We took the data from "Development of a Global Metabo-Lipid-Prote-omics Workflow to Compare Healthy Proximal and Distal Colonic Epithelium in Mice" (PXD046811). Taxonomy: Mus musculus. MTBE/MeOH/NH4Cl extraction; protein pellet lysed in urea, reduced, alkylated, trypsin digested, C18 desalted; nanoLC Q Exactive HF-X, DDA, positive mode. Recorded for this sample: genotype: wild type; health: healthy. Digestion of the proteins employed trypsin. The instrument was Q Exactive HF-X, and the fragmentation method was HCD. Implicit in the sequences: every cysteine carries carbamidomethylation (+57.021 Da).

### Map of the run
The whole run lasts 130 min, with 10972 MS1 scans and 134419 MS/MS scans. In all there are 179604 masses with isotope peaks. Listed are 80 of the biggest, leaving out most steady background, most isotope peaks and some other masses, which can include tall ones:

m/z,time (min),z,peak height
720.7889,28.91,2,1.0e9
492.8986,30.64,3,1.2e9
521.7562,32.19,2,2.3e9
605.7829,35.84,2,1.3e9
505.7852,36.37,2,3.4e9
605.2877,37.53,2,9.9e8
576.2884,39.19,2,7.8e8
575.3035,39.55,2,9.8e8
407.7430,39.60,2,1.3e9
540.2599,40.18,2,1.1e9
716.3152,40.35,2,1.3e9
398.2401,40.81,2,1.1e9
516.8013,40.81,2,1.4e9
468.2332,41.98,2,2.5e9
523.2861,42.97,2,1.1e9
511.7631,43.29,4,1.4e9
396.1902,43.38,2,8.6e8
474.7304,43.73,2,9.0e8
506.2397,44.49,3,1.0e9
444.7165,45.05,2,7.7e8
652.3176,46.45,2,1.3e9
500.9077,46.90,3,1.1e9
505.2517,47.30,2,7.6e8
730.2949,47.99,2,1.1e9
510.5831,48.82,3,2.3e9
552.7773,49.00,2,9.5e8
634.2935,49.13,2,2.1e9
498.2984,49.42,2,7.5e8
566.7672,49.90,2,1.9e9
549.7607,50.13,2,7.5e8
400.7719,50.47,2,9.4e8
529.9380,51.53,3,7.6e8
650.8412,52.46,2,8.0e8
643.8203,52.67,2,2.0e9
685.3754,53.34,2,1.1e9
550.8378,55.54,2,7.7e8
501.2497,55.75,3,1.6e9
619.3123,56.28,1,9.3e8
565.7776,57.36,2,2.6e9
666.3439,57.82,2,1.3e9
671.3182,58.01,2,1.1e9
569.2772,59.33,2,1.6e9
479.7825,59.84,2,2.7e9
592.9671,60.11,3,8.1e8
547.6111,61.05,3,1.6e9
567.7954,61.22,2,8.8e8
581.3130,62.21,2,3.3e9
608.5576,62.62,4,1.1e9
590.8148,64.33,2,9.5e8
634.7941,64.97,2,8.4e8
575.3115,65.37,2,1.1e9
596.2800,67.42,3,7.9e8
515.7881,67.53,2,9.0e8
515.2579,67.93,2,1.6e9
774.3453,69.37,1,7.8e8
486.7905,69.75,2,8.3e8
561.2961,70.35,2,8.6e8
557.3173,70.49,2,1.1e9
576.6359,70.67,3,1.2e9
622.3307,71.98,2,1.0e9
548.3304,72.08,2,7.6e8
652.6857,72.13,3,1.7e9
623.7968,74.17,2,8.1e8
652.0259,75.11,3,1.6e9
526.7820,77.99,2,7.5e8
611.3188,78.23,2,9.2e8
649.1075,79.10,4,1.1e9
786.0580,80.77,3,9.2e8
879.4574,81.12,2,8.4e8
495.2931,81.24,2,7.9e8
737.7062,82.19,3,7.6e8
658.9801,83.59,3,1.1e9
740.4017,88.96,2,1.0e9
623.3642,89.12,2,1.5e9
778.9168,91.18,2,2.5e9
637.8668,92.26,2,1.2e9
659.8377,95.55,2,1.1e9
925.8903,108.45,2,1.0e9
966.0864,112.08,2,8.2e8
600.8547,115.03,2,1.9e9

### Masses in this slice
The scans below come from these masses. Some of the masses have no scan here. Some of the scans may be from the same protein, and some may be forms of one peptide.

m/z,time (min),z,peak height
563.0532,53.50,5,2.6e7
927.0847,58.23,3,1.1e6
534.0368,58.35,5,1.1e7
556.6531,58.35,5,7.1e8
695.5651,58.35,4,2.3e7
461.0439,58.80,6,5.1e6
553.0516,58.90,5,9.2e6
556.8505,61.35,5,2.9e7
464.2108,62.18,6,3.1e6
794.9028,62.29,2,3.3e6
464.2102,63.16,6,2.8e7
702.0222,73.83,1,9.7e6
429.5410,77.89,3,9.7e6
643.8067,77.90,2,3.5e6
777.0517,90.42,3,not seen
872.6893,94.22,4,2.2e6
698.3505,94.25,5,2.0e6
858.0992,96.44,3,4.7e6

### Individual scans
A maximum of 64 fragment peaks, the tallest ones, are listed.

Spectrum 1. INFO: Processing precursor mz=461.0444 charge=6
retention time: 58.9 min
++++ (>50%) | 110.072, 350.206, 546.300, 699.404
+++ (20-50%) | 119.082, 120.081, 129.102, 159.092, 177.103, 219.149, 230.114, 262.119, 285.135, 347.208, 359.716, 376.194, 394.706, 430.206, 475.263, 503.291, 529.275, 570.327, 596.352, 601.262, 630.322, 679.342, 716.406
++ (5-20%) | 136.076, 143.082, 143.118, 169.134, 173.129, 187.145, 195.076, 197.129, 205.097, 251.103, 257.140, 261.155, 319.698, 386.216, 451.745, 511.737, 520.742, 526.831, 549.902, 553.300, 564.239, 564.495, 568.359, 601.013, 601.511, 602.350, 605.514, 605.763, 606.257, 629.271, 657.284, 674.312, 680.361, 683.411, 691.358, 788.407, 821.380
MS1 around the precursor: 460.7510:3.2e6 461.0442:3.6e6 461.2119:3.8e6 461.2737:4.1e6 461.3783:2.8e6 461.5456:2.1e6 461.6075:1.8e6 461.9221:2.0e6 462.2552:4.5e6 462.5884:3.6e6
Candidate peptides:
1) LTQFHFHWGNSNDHGSEHTVD[-18.0106]GTR	0.20
2) LTQFHFHWGNSNDHGSEHTVDGT[-18.0106]R	0.15
Same sequence; the site is what is uncertain.
From: Carbonic anhydrase 1 (Ca1, P13634), if the peptide is right
Marked peaks for the first candidate:
immonium H	110.072
immonium F	120.081
immonium W	159.092
a_2	187.145
b_2-H2O	197.129
y_4	430.206
y_10-H2O 2+	511.737
y_10 2+	520.742
y_5	529.275
y_6	630.322

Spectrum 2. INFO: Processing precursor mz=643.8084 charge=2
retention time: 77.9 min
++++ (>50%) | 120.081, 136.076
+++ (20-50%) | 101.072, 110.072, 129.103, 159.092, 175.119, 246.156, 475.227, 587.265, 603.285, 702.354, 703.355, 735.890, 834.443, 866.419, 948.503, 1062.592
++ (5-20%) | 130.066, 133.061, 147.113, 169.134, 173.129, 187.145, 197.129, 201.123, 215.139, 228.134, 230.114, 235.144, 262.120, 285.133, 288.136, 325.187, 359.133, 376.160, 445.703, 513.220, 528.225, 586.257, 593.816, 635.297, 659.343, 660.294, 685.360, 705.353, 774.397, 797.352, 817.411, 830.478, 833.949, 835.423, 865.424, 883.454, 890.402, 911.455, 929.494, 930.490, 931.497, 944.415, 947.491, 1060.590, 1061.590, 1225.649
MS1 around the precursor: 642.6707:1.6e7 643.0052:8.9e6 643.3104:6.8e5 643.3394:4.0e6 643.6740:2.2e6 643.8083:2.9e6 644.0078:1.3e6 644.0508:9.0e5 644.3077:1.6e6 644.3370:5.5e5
Candidate peptides:
1) LTQFHFHWGN	0.99
From: Carbonic anhydrase 1 (Ca1, P13634)
Marked peaks:
immonium Q	101.072
immonium H	110.072
immonium F	120.081
y_1	133.061
immonium W	159.092
a_2	187.145
b_2-H2O	197.129
b_2	215.139
b_3-H2O	325.187
y_3-NH3	359.133
y_3	376.160
y_4	513.220
y_8-NH3 2+	528.225
y_9 2+	587.265
prec-NH3 2+	635.297
y_5	660.294
b_6	774.397
y_6	797.352
a_7	883.454
b_7	911.455
y_7	944.415

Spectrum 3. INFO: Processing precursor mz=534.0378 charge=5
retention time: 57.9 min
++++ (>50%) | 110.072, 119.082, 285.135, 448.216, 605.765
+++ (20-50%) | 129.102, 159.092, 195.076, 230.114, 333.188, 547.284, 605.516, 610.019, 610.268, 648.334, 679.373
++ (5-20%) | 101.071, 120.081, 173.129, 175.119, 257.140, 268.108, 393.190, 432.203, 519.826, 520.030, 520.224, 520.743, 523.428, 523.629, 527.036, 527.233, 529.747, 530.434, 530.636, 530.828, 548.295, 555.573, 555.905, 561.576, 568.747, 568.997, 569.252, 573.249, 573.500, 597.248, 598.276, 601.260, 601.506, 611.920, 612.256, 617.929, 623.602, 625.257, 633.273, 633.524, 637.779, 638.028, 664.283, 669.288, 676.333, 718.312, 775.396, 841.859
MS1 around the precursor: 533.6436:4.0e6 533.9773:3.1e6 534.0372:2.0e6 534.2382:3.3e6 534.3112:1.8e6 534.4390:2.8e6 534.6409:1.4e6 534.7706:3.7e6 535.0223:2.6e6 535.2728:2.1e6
Candidate peptides:
1) TQFHFHWGNSNDHGSEHTVDGTR	0.99
From: Carbonic anhydrase 1 (Ca1, P13634)
Marked peaks:
immonium Q	101.071
immonium H	110.072
immonium F	120.081
immonium W	159.092
y_1	175.119
b_2	230.114
FH-CO internal	257.140
FH internal	285.135
y_3	333.188
FHF internal	432.203
y_4	448.216
y_10-H2O 2+	520.743
y_10 2+	529.747
prec-H2O 5+	530.434
prec-NH3 5+	530.636
y_5	547.284
b_14 3+	555.905
y_16 3+	561.576
b_9-H2O 2+	569.252
y_11 2+	598.276
y_17 3+	623.602
y_6	648.334
y_18 3+	669.288
y_19 3+	718.312
y_16 2+	841.859

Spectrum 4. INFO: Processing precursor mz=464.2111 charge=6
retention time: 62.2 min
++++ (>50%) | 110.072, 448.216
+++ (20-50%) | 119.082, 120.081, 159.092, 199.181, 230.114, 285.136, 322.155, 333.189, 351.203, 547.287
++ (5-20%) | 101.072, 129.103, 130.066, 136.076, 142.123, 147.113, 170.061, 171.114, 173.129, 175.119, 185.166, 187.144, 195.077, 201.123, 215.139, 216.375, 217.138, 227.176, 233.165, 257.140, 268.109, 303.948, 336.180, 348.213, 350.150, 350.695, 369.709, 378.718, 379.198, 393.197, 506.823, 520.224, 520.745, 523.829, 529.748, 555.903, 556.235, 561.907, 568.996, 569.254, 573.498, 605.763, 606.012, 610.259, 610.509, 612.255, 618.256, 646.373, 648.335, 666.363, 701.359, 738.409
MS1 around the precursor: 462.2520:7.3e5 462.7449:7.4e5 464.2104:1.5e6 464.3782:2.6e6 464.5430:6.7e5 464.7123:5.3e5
Candidate peptides:
1) LTQFHFHWGNSN[+0.9840]DHGSEHTVDGTR	0.30
2) LTQFHFHWGNSNDHGSEHTVDGTR picked at isotope +1	0.25
3) LTQFHFHWGN[+0.9840]SNDHGSEHTVDGTR	0.25
From: Carbonic anhydrase 1 (Ca1, P13634), if the peptide is right
Marked peaks for the first candidate:
immonium Q	101.072
immonium H	110.072
immonium F	120.081
immonium W	159.092
y_1	175.119
a_2	187.144
b_2	215.139
y_3	333.189
y_7 2+	393.197
y_4	448.216
y_10-H2O 2+	520.745
y_10 2+	529.748
y_5	547.287
y_16 3+	561.907
y_6	648.335

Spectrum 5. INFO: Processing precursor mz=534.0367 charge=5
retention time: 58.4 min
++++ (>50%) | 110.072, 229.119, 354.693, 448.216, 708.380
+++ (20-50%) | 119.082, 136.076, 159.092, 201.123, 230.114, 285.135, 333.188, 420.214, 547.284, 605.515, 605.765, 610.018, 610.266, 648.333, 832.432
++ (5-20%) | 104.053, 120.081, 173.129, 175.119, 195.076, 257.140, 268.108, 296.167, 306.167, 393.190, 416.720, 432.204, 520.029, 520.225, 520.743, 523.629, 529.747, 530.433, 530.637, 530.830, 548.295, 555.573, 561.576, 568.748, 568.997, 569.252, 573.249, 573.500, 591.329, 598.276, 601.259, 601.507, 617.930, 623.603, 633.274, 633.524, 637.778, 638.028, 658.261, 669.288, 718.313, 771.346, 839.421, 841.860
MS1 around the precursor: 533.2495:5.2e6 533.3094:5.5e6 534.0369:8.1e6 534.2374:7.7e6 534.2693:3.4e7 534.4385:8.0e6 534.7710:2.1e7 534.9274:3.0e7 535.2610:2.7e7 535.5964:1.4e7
The same precursor as scan 3. Recurring here: scan 3's y_6, y_10 2+, y_11 2+, y_16 2+, y_16 3+, y_17 3+, y_18 3+ and y_19 3+.
Candidate peptides:
1) TQFHFHWGNSNDHGSEHTVDGTR	0.99
From: Carbonic anhydrase 1 (Ca1, P13634)
Marked peaks:
immonium H	110.072
immonium F	120.081
immonium W	159.092
y_1	175.119
b_2	230.114
y_3	333.188
FHF internal	432.204
y_4	448.216
y_10-H2O 2+	520.743
y_10 2+	529.747
prec-H2O 5+	530.433
prec-NH3 5+	530.637
y_5	547.284
y_16 3+	561.576
b_9-H2O 2+	569.252
y_11 2+	598.276
y_17 3+	623.603
y_6	648.333
y_18 3+	669.288
y_19 3+	718.313
y_16 2+	841.860

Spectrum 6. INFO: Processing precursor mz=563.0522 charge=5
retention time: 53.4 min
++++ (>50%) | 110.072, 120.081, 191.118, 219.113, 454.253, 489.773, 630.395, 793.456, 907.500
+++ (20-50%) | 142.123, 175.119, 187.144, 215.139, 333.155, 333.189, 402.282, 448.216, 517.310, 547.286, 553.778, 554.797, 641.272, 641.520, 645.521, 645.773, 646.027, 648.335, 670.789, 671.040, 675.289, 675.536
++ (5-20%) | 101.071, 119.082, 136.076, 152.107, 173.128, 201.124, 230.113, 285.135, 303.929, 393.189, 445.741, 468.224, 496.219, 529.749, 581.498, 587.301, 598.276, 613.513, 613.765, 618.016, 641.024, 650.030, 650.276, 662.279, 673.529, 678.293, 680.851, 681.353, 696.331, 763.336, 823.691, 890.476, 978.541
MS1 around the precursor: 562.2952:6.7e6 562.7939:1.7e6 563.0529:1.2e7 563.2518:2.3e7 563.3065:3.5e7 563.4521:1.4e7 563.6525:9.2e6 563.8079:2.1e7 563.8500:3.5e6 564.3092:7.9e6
Candidate peptides:
1) LTQFHFHW[+31.9898]GNSNDHGSEHTVDGTR	0.35
From: Carbonic anhydrase 1 (Ca1, P13634), if the peptide is right
Marked peaks:
immonium Q	101.071
immonium H	110.072
immonium F	120.081
y_1	175.119
a_2	187.144
b_2	215.139
y_3	333.189
y_4	448.216
y_10 2+	529.749
y_5	547.286
y_11 2+	598.276
y_6	648.335
y_21 3+	823.691

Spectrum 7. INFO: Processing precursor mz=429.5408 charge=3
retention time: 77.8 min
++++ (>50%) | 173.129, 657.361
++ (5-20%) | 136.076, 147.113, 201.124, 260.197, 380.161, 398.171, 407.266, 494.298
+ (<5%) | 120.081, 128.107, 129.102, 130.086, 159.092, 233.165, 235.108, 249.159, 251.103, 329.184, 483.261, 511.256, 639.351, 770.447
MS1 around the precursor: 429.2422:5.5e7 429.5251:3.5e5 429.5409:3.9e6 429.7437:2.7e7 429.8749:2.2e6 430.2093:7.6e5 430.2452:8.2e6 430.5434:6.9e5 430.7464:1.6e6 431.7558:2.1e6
Candidate peptides:
1) LTQFHFHWGN	0.50
From: Carbonic anhydrase 1 (Ca1, P13634), if the peptide is right
Marked peaks:
immonium F	120.081
immonium W	159.092

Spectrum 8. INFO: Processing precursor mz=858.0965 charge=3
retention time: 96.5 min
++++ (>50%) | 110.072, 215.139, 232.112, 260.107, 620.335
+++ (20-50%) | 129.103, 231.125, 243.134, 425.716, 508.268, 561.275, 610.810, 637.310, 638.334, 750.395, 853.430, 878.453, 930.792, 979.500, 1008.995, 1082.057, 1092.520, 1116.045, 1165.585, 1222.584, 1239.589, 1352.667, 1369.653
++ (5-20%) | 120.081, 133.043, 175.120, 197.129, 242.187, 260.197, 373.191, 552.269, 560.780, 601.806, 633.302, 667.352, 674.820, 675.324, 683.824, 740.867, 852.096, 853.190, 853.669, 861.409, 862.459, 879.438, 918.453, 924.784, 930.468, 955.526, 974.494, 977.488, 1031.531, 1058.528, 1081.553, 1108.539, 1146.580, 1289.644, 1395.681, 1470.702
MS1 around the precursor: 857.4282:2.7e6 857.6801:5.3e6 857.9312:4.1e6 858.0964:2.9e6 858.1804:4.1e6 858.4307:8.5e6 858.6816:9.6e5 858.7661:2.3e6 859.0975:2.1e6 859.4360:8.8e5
Candidate peptides:
1) EIVN[+0.9840]VGHSFHVIFDDSSNQSVLK	0.98
From: Carbonic anhydrase 1 (Ca1, P13634)
Marked peaks:
immonium H	110.072
immonium F	120.081
y_1-H2O	129.103
a_2	215.139
y_2-H2O	242.187
b_2	243.134
y_2	260.197
b_10-H2O 2+	552.269
b_10 2+	561.275
b_11-H2O 2+	601.806
b_11 2+	610.810
b_12 2+	667.352
prec-H2O 3+	852.096
y_8	862.459
y_9	977.488
y_18 2+	1008.995
y_19 2+	1058.528
y_10	1092.520
y_20 2+	1116.045
y_21 2+	1165.585
y_11	1239.589
y_12	1352.667

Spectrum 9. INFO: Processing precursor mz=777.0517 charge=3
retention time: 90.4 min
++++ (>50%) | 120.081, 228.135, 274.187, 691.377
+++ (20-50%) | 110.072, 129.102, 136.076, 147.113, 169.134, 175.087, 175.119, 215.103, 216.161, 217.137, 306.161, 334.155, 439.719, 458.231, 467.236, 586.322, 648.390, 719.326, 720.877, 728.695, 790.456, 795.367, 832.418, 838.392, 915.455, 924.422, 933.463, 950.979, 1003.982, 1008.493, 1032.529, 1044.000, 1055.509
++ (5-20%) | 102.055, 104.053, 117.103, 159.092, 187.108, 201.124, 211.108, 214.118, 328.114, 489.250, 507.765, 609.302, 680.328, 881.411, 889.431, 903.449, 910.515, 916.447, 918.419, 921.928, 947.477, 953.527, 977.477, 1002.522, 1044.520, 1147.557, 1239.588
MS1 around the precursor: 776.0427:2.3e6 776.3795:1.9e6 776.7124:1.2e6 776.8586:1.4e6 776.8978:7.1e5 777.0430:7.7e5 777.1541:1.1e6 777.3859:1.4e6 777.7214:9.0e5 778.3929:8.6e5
Candidate peptides:
1) VNVGHSFHVIFDDSSNQSVLK	0.45
From: Carbonic anhydrase 1 (Ca1, P13634), if the peptide is right
Marked peaks:
immonium H	110.072
immonium F	120.081
y_1-H2O	129.102
y_1	147.113
b_2	214.118
b_8 2+	439.719
b_9 2+	489.250
y_16-NH3 2+	903.449
y_11	1239.588

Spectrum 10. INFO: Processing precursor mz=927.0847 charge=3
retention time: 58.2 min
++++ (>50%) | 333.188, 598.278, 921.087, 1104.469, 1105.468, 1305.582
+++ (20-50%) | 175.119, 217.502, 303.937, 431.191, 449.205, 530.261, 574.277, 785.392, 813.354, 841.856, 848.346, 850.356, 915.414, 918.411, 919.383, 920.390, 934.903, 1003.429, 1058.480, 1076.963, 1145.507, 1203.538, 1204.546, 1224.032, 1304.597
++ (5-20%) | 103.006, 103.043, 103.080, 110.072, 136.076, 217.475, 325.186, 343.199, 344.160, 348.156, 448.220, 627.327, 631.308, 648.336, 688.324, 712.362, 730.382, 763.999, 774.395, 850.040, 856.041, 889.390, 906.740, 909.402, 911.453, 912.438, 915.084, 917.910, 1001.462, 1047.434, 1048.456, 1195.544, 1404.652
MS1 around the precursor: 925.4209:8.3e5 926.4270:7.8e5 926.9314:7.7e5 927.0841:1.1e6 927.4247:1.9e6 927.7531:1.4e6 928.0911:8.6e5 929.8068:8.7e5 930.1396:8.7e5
Compared with scan 3, the neutral mass is about 113.08 Da heavier. Shared peaks include scan 3's y_1, y_3, y_4, y_6, y_11 2+ and y_16 2+. Shifted by that mass: that scan's b_2 to 343.199 (b_3 here).
Candidate peptides:
1) LTQFHFHWGNSNDHGSEHTVDGTR	0.99
From: Carbonic anhydrase 1 (Ca1, P13634)
Marked peaks:
immonium H	110.072
y_1	175.119
b_3-H2O	325.186
y_3	333.188
b_3	343.199
y_4-NH3	431.191
y_4	448.220
y_8-NH3 2+	449.205
y_5-NH3	530.261
y_11 2+	598.278
b_5	627.327
y_6-NH3	631.308
y_6	648.336
b_6	774.395
y_7	785.392
y_15 2+	813.354
y_16 2+	841.856
y_23 3+	889.390
b_7	911.453
prec-H2O 3+	921.087
y_17 2+	934.903
y_9	1001.462
y_18 2+	1003.429
y_10	1058.480
y_19 2+	1076.963
y_20 2+	1145.507
y_11	1195.544
b_21 2+	1224.032
Probable co-eluting peptide: SPYTVTVGQACNPAACR (2+), giving b_3 348.156, y_5 574.277, y_6 688.324, y_7 848.346, y_8 919.383, y_10 1104.469, y_11 1203.538

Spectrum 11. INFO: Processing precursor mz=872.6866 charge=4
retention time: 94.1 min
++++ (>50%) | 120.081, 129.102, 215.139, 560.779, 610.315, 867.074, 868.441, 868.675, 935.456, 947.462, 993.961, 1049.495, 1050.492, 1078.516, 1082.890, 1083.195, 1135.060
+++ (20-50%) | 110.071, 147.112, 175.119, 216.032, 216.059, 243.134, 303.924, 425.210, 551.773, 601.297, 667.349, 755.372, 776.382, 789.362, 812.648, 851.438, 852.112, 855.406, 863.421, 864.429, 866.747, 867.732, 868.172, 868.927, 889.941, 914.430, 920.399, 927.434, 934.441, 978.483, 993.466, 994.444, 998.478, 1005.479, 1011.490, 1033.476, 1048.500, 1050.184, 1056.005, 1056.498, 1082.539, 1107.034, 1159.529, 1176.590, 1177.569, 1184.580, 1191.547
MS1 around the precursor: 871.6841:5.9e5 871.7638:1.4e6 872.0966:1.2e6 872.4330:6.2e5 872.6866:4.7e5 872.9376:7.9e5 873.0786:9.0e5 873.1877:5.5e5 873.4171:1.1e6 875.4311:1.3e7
Candidate peptides:
1) EIVNVGHSFHVIFDDSSNQSVLKGGPLADSYR	0.90
From: Carbonic anhydrase 1 (Ca1, P13634)
Marked peaks:
immonium H	110.071
immonium F	120.081
y_1	175.119
a_2	215.139
b_2	243.134
y_3	425.210
b_10-H2O 2+	551.773
b_10 2+	560.779
b_11 2+	610.315
b_15 2+	855.406
prec-H2O 4+	868.172
prec-NH3 4+	868.441
y_17 2+	889.941
y_9	935.456
y_18 2+	947.462
y_27 3+	978.483
y_28 3+	1011.490
y_29 3+	1049.495
y_20 2+	1078.516
y_30 3+	1082.539
b_20 2+	1107.034
y_21 2+	1135.060
y_22 2+	1184.580

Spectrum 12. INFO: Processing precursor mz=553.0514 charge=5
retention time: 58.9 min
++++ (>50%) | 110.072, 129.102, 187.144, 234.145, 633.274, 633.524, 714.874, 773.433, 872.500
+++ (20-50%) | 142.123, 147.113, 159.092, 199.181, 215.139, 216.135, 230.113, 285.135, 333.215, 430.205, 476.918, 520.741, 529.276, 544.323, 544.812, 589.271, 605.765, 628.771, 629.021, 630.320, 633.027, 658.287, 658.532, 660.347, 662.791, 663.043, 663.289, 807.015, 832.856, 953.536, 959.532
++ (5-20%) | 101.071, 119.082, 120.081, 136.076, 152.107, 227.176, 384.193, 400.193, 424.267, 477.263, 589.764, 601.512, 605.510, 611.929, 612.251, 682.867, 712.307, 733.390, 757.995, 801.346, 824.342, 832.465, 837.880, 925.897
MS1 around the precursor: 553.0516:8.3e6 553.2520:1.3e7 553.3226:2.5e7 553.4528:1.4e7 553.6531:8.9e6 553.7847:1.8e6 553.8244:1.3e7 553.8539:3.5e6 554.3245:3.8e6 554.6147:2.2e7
Candidate peptides:
1) LTQFHFHWGNSNDHGSEHTVD[-18.0106]GTR	0.50
2) LTQFHFHWGNSNDHGSEHTVDGT[-18.0106]R	0.35
Same sequence; the site is what is uncertain.
From: Carbonic anhydrase 1 (Ca1, P13634)
Marked peaks for the first candidate:
immonium Q	101.071
immonium H	110.072
immonium F	120.081
immonium W	159.092
a_2	187.144
b_2	215.139
y_7 2+	384.193
y_4	430.205
y_10 2+	520.741
y_5	529.276
y_11 2+	589.271
y_6	630.320
y_18 3+	663.289
y_19 3+	712.307
y_20 3+	757.995
y_21 3+	807.015
y_16-NH3 2+	824.342
y_16 2+	832.856
y_17 2+	925.897

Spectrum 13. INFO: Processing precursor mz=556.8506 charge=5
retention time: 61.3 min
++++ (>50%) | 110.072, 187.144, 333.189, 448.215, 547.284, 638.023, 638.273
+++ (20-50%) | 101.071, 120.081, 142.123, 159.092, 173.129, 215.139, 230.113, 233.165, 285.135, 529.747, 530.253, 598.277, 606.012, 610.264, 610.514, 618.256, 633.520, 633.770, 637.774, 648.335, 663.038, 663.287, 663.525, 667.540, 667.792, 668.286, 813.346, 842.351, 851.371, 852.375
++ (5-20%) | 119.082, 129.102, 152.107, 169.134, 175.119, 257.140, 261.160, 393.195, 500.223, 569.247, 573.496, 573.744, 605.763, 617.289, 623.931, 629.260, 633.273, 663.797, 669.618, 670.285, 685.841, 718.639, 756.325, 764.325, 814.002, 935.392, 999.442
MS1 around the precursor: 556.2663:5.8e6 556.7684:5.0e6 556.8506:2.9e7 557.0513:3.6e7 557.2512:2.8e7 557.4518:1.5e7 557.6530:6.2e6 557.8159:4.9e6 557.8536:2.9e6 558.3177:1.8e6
Relative to scan 10, this peptide measures about 0.98 Da heavier. The peaks in common include that scan's y_1, y_3, y_4, y_6 and y_11 2+. Shifted by that mass, divided by the ion's charge: that scan's y_16 2+ to 842.351, y_17 2+ to 935.392.
Candidate peptides:
1) LTQFHFHWGN[+0.9840]SNDHGSEHTVDGTR	0.80
2) LTQFHFHWGNSN[+0.9840]DHGSEHTVDGTR	0.10
Same sequence; the site is what is uncertain.
From: Carbonic anhydrase 1 (Ca1, P13634)
Marked peaks for the first candidate:
immonium Q	101.071
immonium H	110.072
immonium F	120.081
immonium W	159.092
y_1	175.119
a_2	187.144
b_2	215.139
TQ internal	230.113
FH-CO internal	257.140
FH internal	285.135
y_3	333.189
y_7 2+	393.195
y_4	448.215
y_10 2+	529.747
y_5-NH3	530.253
y_5	547.284
y_11 2+	598.277
y_17 3+	623.931
y_6	648.335
y_18 3+	669.618
y_19 3+	718.639
y_14 2+	756.325
y_20 3+	764.325
y_21 3+	813.346
y_16 2+	842.351
y_17 2+	935.392

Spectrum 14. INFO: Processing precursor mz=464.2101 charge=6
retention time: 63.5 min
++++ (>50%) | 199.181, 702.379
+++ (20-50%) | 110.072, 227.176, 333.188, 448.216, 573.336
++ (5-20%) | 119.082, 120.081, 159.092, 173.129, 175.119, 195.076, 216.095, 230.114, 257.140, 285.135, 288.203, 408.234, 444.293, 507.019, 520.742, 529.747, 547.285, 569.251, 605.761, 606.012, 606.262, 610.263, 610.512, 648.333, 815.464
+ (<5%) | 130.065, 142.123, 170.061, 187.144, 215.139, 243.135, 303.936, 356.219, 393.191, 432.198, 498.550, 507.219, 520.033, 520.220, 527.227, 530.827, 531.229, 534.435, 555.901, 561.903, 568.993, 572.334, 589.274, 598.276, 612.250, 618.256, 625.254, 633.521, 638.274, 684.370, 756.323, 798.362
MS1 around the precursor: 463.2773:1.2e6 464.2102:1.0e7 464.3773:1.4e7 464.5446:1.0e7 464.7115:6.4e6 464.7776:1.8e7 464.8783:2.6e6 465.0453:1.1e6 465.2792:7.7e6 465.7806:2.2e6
Compared with scan 10, the neutral mass is about 0.98 Da heavier. The peaks in common include scan 10's y_1, y_3, y_4, y_6 and y_11 2+.
Candidate peptides:
1) LTQFHFHWGN[+0.9840]SNDHGSEHTVDGTR	0.50
2) LTQFHFHWGNSN[+0.9840]DHGSEHTVDGTR	0.10
3) LTQFHFHWGNSNDHGSEHTVDGTR picked at isotope +1	0.10
4) LTQ[+0.9840]FHFHWGNSNDHGSEHTVDGTR	0.05
From: Carbonic anhydrase 1 (Ca1, P13634), if the peptide is right
Marked peaks for the first candidate:
immonium H	110.072
immonium F	120.081
immonium W	159.092
y_1	175.119
a_2	187.144
b_2	215.139
y_4-NH3 2+	216.095
y_3	333.188
y_4	448.216
y_10-H2O 2+	520.742
y_10 2+	529.747
y_5	547.285
y_16 3+	561.903
y_11-H2O 2+	589.274
y_11 2+	598.276
y_6	648.333
y_14 2+	756.323

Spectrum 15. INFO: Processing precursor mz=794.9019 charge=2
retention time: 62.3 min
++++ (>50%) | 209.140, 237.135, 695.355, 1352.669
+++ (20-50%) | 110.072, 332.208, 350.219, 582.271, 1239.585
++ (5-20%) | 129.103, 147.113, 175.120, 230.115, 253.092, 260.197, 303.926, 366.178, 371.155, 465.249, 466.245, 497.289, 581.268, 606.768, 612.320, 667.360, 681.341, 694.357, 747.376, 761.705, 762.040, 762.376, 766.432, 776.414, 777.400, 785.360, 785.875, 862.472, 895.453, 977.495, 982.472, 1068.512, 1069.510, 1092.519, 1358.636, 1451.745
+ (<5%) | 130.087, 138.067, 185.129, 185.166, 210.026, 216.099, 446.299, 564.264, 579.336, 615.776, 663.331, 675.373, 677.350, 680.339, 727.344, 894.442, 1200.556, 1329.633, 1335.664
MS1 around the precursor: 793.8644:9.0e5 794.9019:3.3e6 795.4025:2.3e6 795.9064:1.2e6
Relative to scan 8, this peptide measures about 983.48 Da lighter. Recurring here: that scan's y_2, y_8, y_9, y_10, y_11 and y_12.
Candidate peptides:
1) HVIFDDSSNQSVLK	0.99
From: Carbonic anhydrase 1 (Ca1, P13634)
Marked peaks:
immonium H	110.072
y_1-H2O	129.103
y_1-NH3	130.087
y_1	147.113
a_2	209.140
QS internal	216.099
b_2	237.135
y_2	260.197
b_3-H2O	332.208
b_3	350.219
y_4	446.299
b_4	497.289
b_11-H2O 2+	606.768
b_5	612.320
b_11 2+	615.776
b_6	727.344
y_8	862.472
y_9	977.495
y_10	1092.519
y_11	1239.585
y_12-NH3	1335.664
y_12	1352.669
y_13	1451.745

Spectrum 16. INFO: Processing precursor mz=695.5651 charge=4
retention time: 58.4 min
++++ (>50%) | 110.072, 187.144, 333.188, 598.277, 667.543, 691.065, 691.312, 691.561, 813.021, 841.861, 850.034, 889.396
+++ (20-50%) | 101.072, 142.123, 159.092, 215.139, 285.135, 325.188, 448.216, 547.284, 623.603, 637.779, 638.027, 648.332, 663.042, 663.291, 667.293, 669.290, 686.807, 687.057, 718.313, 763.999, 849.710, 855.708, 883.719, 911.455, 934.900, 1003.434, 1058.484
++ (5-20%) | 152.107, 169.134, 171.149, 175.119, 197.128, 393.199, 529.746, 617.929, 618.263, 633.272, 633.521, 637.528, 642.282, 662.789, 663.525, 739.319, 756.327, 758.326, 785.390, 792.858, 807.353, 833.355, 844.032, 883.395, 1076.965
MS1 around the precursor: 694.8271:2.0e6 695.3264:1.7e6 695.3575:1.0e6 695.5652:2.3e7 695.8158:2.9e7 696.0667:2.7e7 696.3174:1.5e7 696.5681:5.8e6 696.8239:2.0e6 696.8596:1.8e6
Same neutral mass as scan 10, at another charge and at about the same time. Shared peaks include scan 10's y_7, y_10, y_11 2+, y_16 2+, y_17 2+, y_18 2+, y_19 2+ and y_23 3+.
Candidate peptides:
1) LTQFHFHWGNSNDHGSEHTVDGTR	0.99
From: Carbonic anhydrase 1 (Ca1, P13634)
Marked peaks:
immonium Q	101.072
immonium H	110.072
immonium W	159.092
y_1	175.119
a_2	187.144
b_2-H2O	197.128
b_2	215.139
FH internal	285.135
b_3-H2O	325.188
y_3	333.188
y_7 2+	393.199
y_4	448.216
y_10 2+	529.746
y_5	547.284
y_11 2+	598.277
y_17 3+	623.603
y_6	648.332
y_23 4+	667.293
y_23 4+ iso1	667.543
y_18 3+	669.290
prec-H2O 4+	691.065
prec-NH3 4+	691.312
prec-NH3 4+ iso1	691.561
y_19 3+	718.313
y_14 2+	756.327
y_20 3+	763.999
y_7	785.390
b_13 2+	792.858
y_21 3+	813.021
y_16-NH3 2+	833.355
y_16 2+	841.861
y_22 3+	855.708
y_23 3+	889.396
b_7	911.455
y_17 2+	934.900
y_18 2+	1003.434
y_10	1058.484
y_19 2+	1076.965

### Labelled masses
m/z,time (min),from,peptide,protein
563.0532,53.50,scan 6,LTQFHFHW[+31.9898]GNSNDHGSEHTVDGTR (only a guess),"Ca1, if the peptide is right"
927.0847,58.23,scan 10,LTQFHFHWGNSNDHGSEHTVDGTR,Ca1
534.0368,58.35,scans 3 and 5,TQFHFHWGNSNDHGSEHTVDGTR,Ca1
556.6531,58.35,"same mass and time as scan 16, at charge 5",LTQFHFHWGNSNDHGSEHTVDGTR,Ca1
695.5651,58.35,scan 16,LTQFHFHWGNSNDHGSEHTVDGTR,Ca1
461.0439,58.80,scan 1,LTQFHFHWGNSNDHGSEHTVD[-18.0106]GTR (only a guess),"Ca1, if the peptide is right"
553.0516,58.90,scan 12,LTQFHFHWGNSNDHGSEHTVD[-18.0106]GTR (site uncertain),Ca1
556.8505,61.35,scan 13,LTQFHFHWGN[+0.9840]SNDHGSEHTVDGTR (site uncertain),Ca1
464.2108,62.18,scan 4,LTQFHFHWGNSN[+0.9840]DHGSEHTVDGTR (only a guess),"Ca1, if the peptide is right"
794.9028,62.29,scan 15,HVIFDDSSNQSVLK,Ca1
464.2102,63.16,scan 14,LTQFHFHWGN[+0.9840]SNDHGSEHTVDGTR (uncertain),"Ca1, if the peptide is right"
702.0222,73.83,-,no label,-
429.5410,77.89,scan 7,LTQFHFHWGN (uncertain),"Ca1, if the peptide is right"
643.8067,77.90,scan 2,LTQFHFHWGN,Ca1
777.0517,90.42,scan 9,VNVGHSFHVIFDDSSNQSVLK (only a guess),"Ca1, if the peptide is right"
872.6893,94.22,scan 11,EIVNVGHSFHVIFDDSSNQSVLKGGPLADSYR,Ca1
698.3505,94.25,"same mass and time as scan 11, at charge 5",EIVNVGHSFHVIFDDSSNQSVLKGGPLADSYR,Ca1
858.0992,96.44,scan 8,EIVN[+0.9840]VGHSFHVIFDDSSNQSVLK,Ca1

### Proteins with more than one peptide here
- Scans 2, 3, 5, 8, 10, 11, 12, 13, 15 and 16: 6 peptides of Carbonic anhydrase 1 (Ca1, P13634). These scans cover residues 59-114 of its 261 residues. Scans 1, 4, 6, 7, 9 and 14 may belong here too.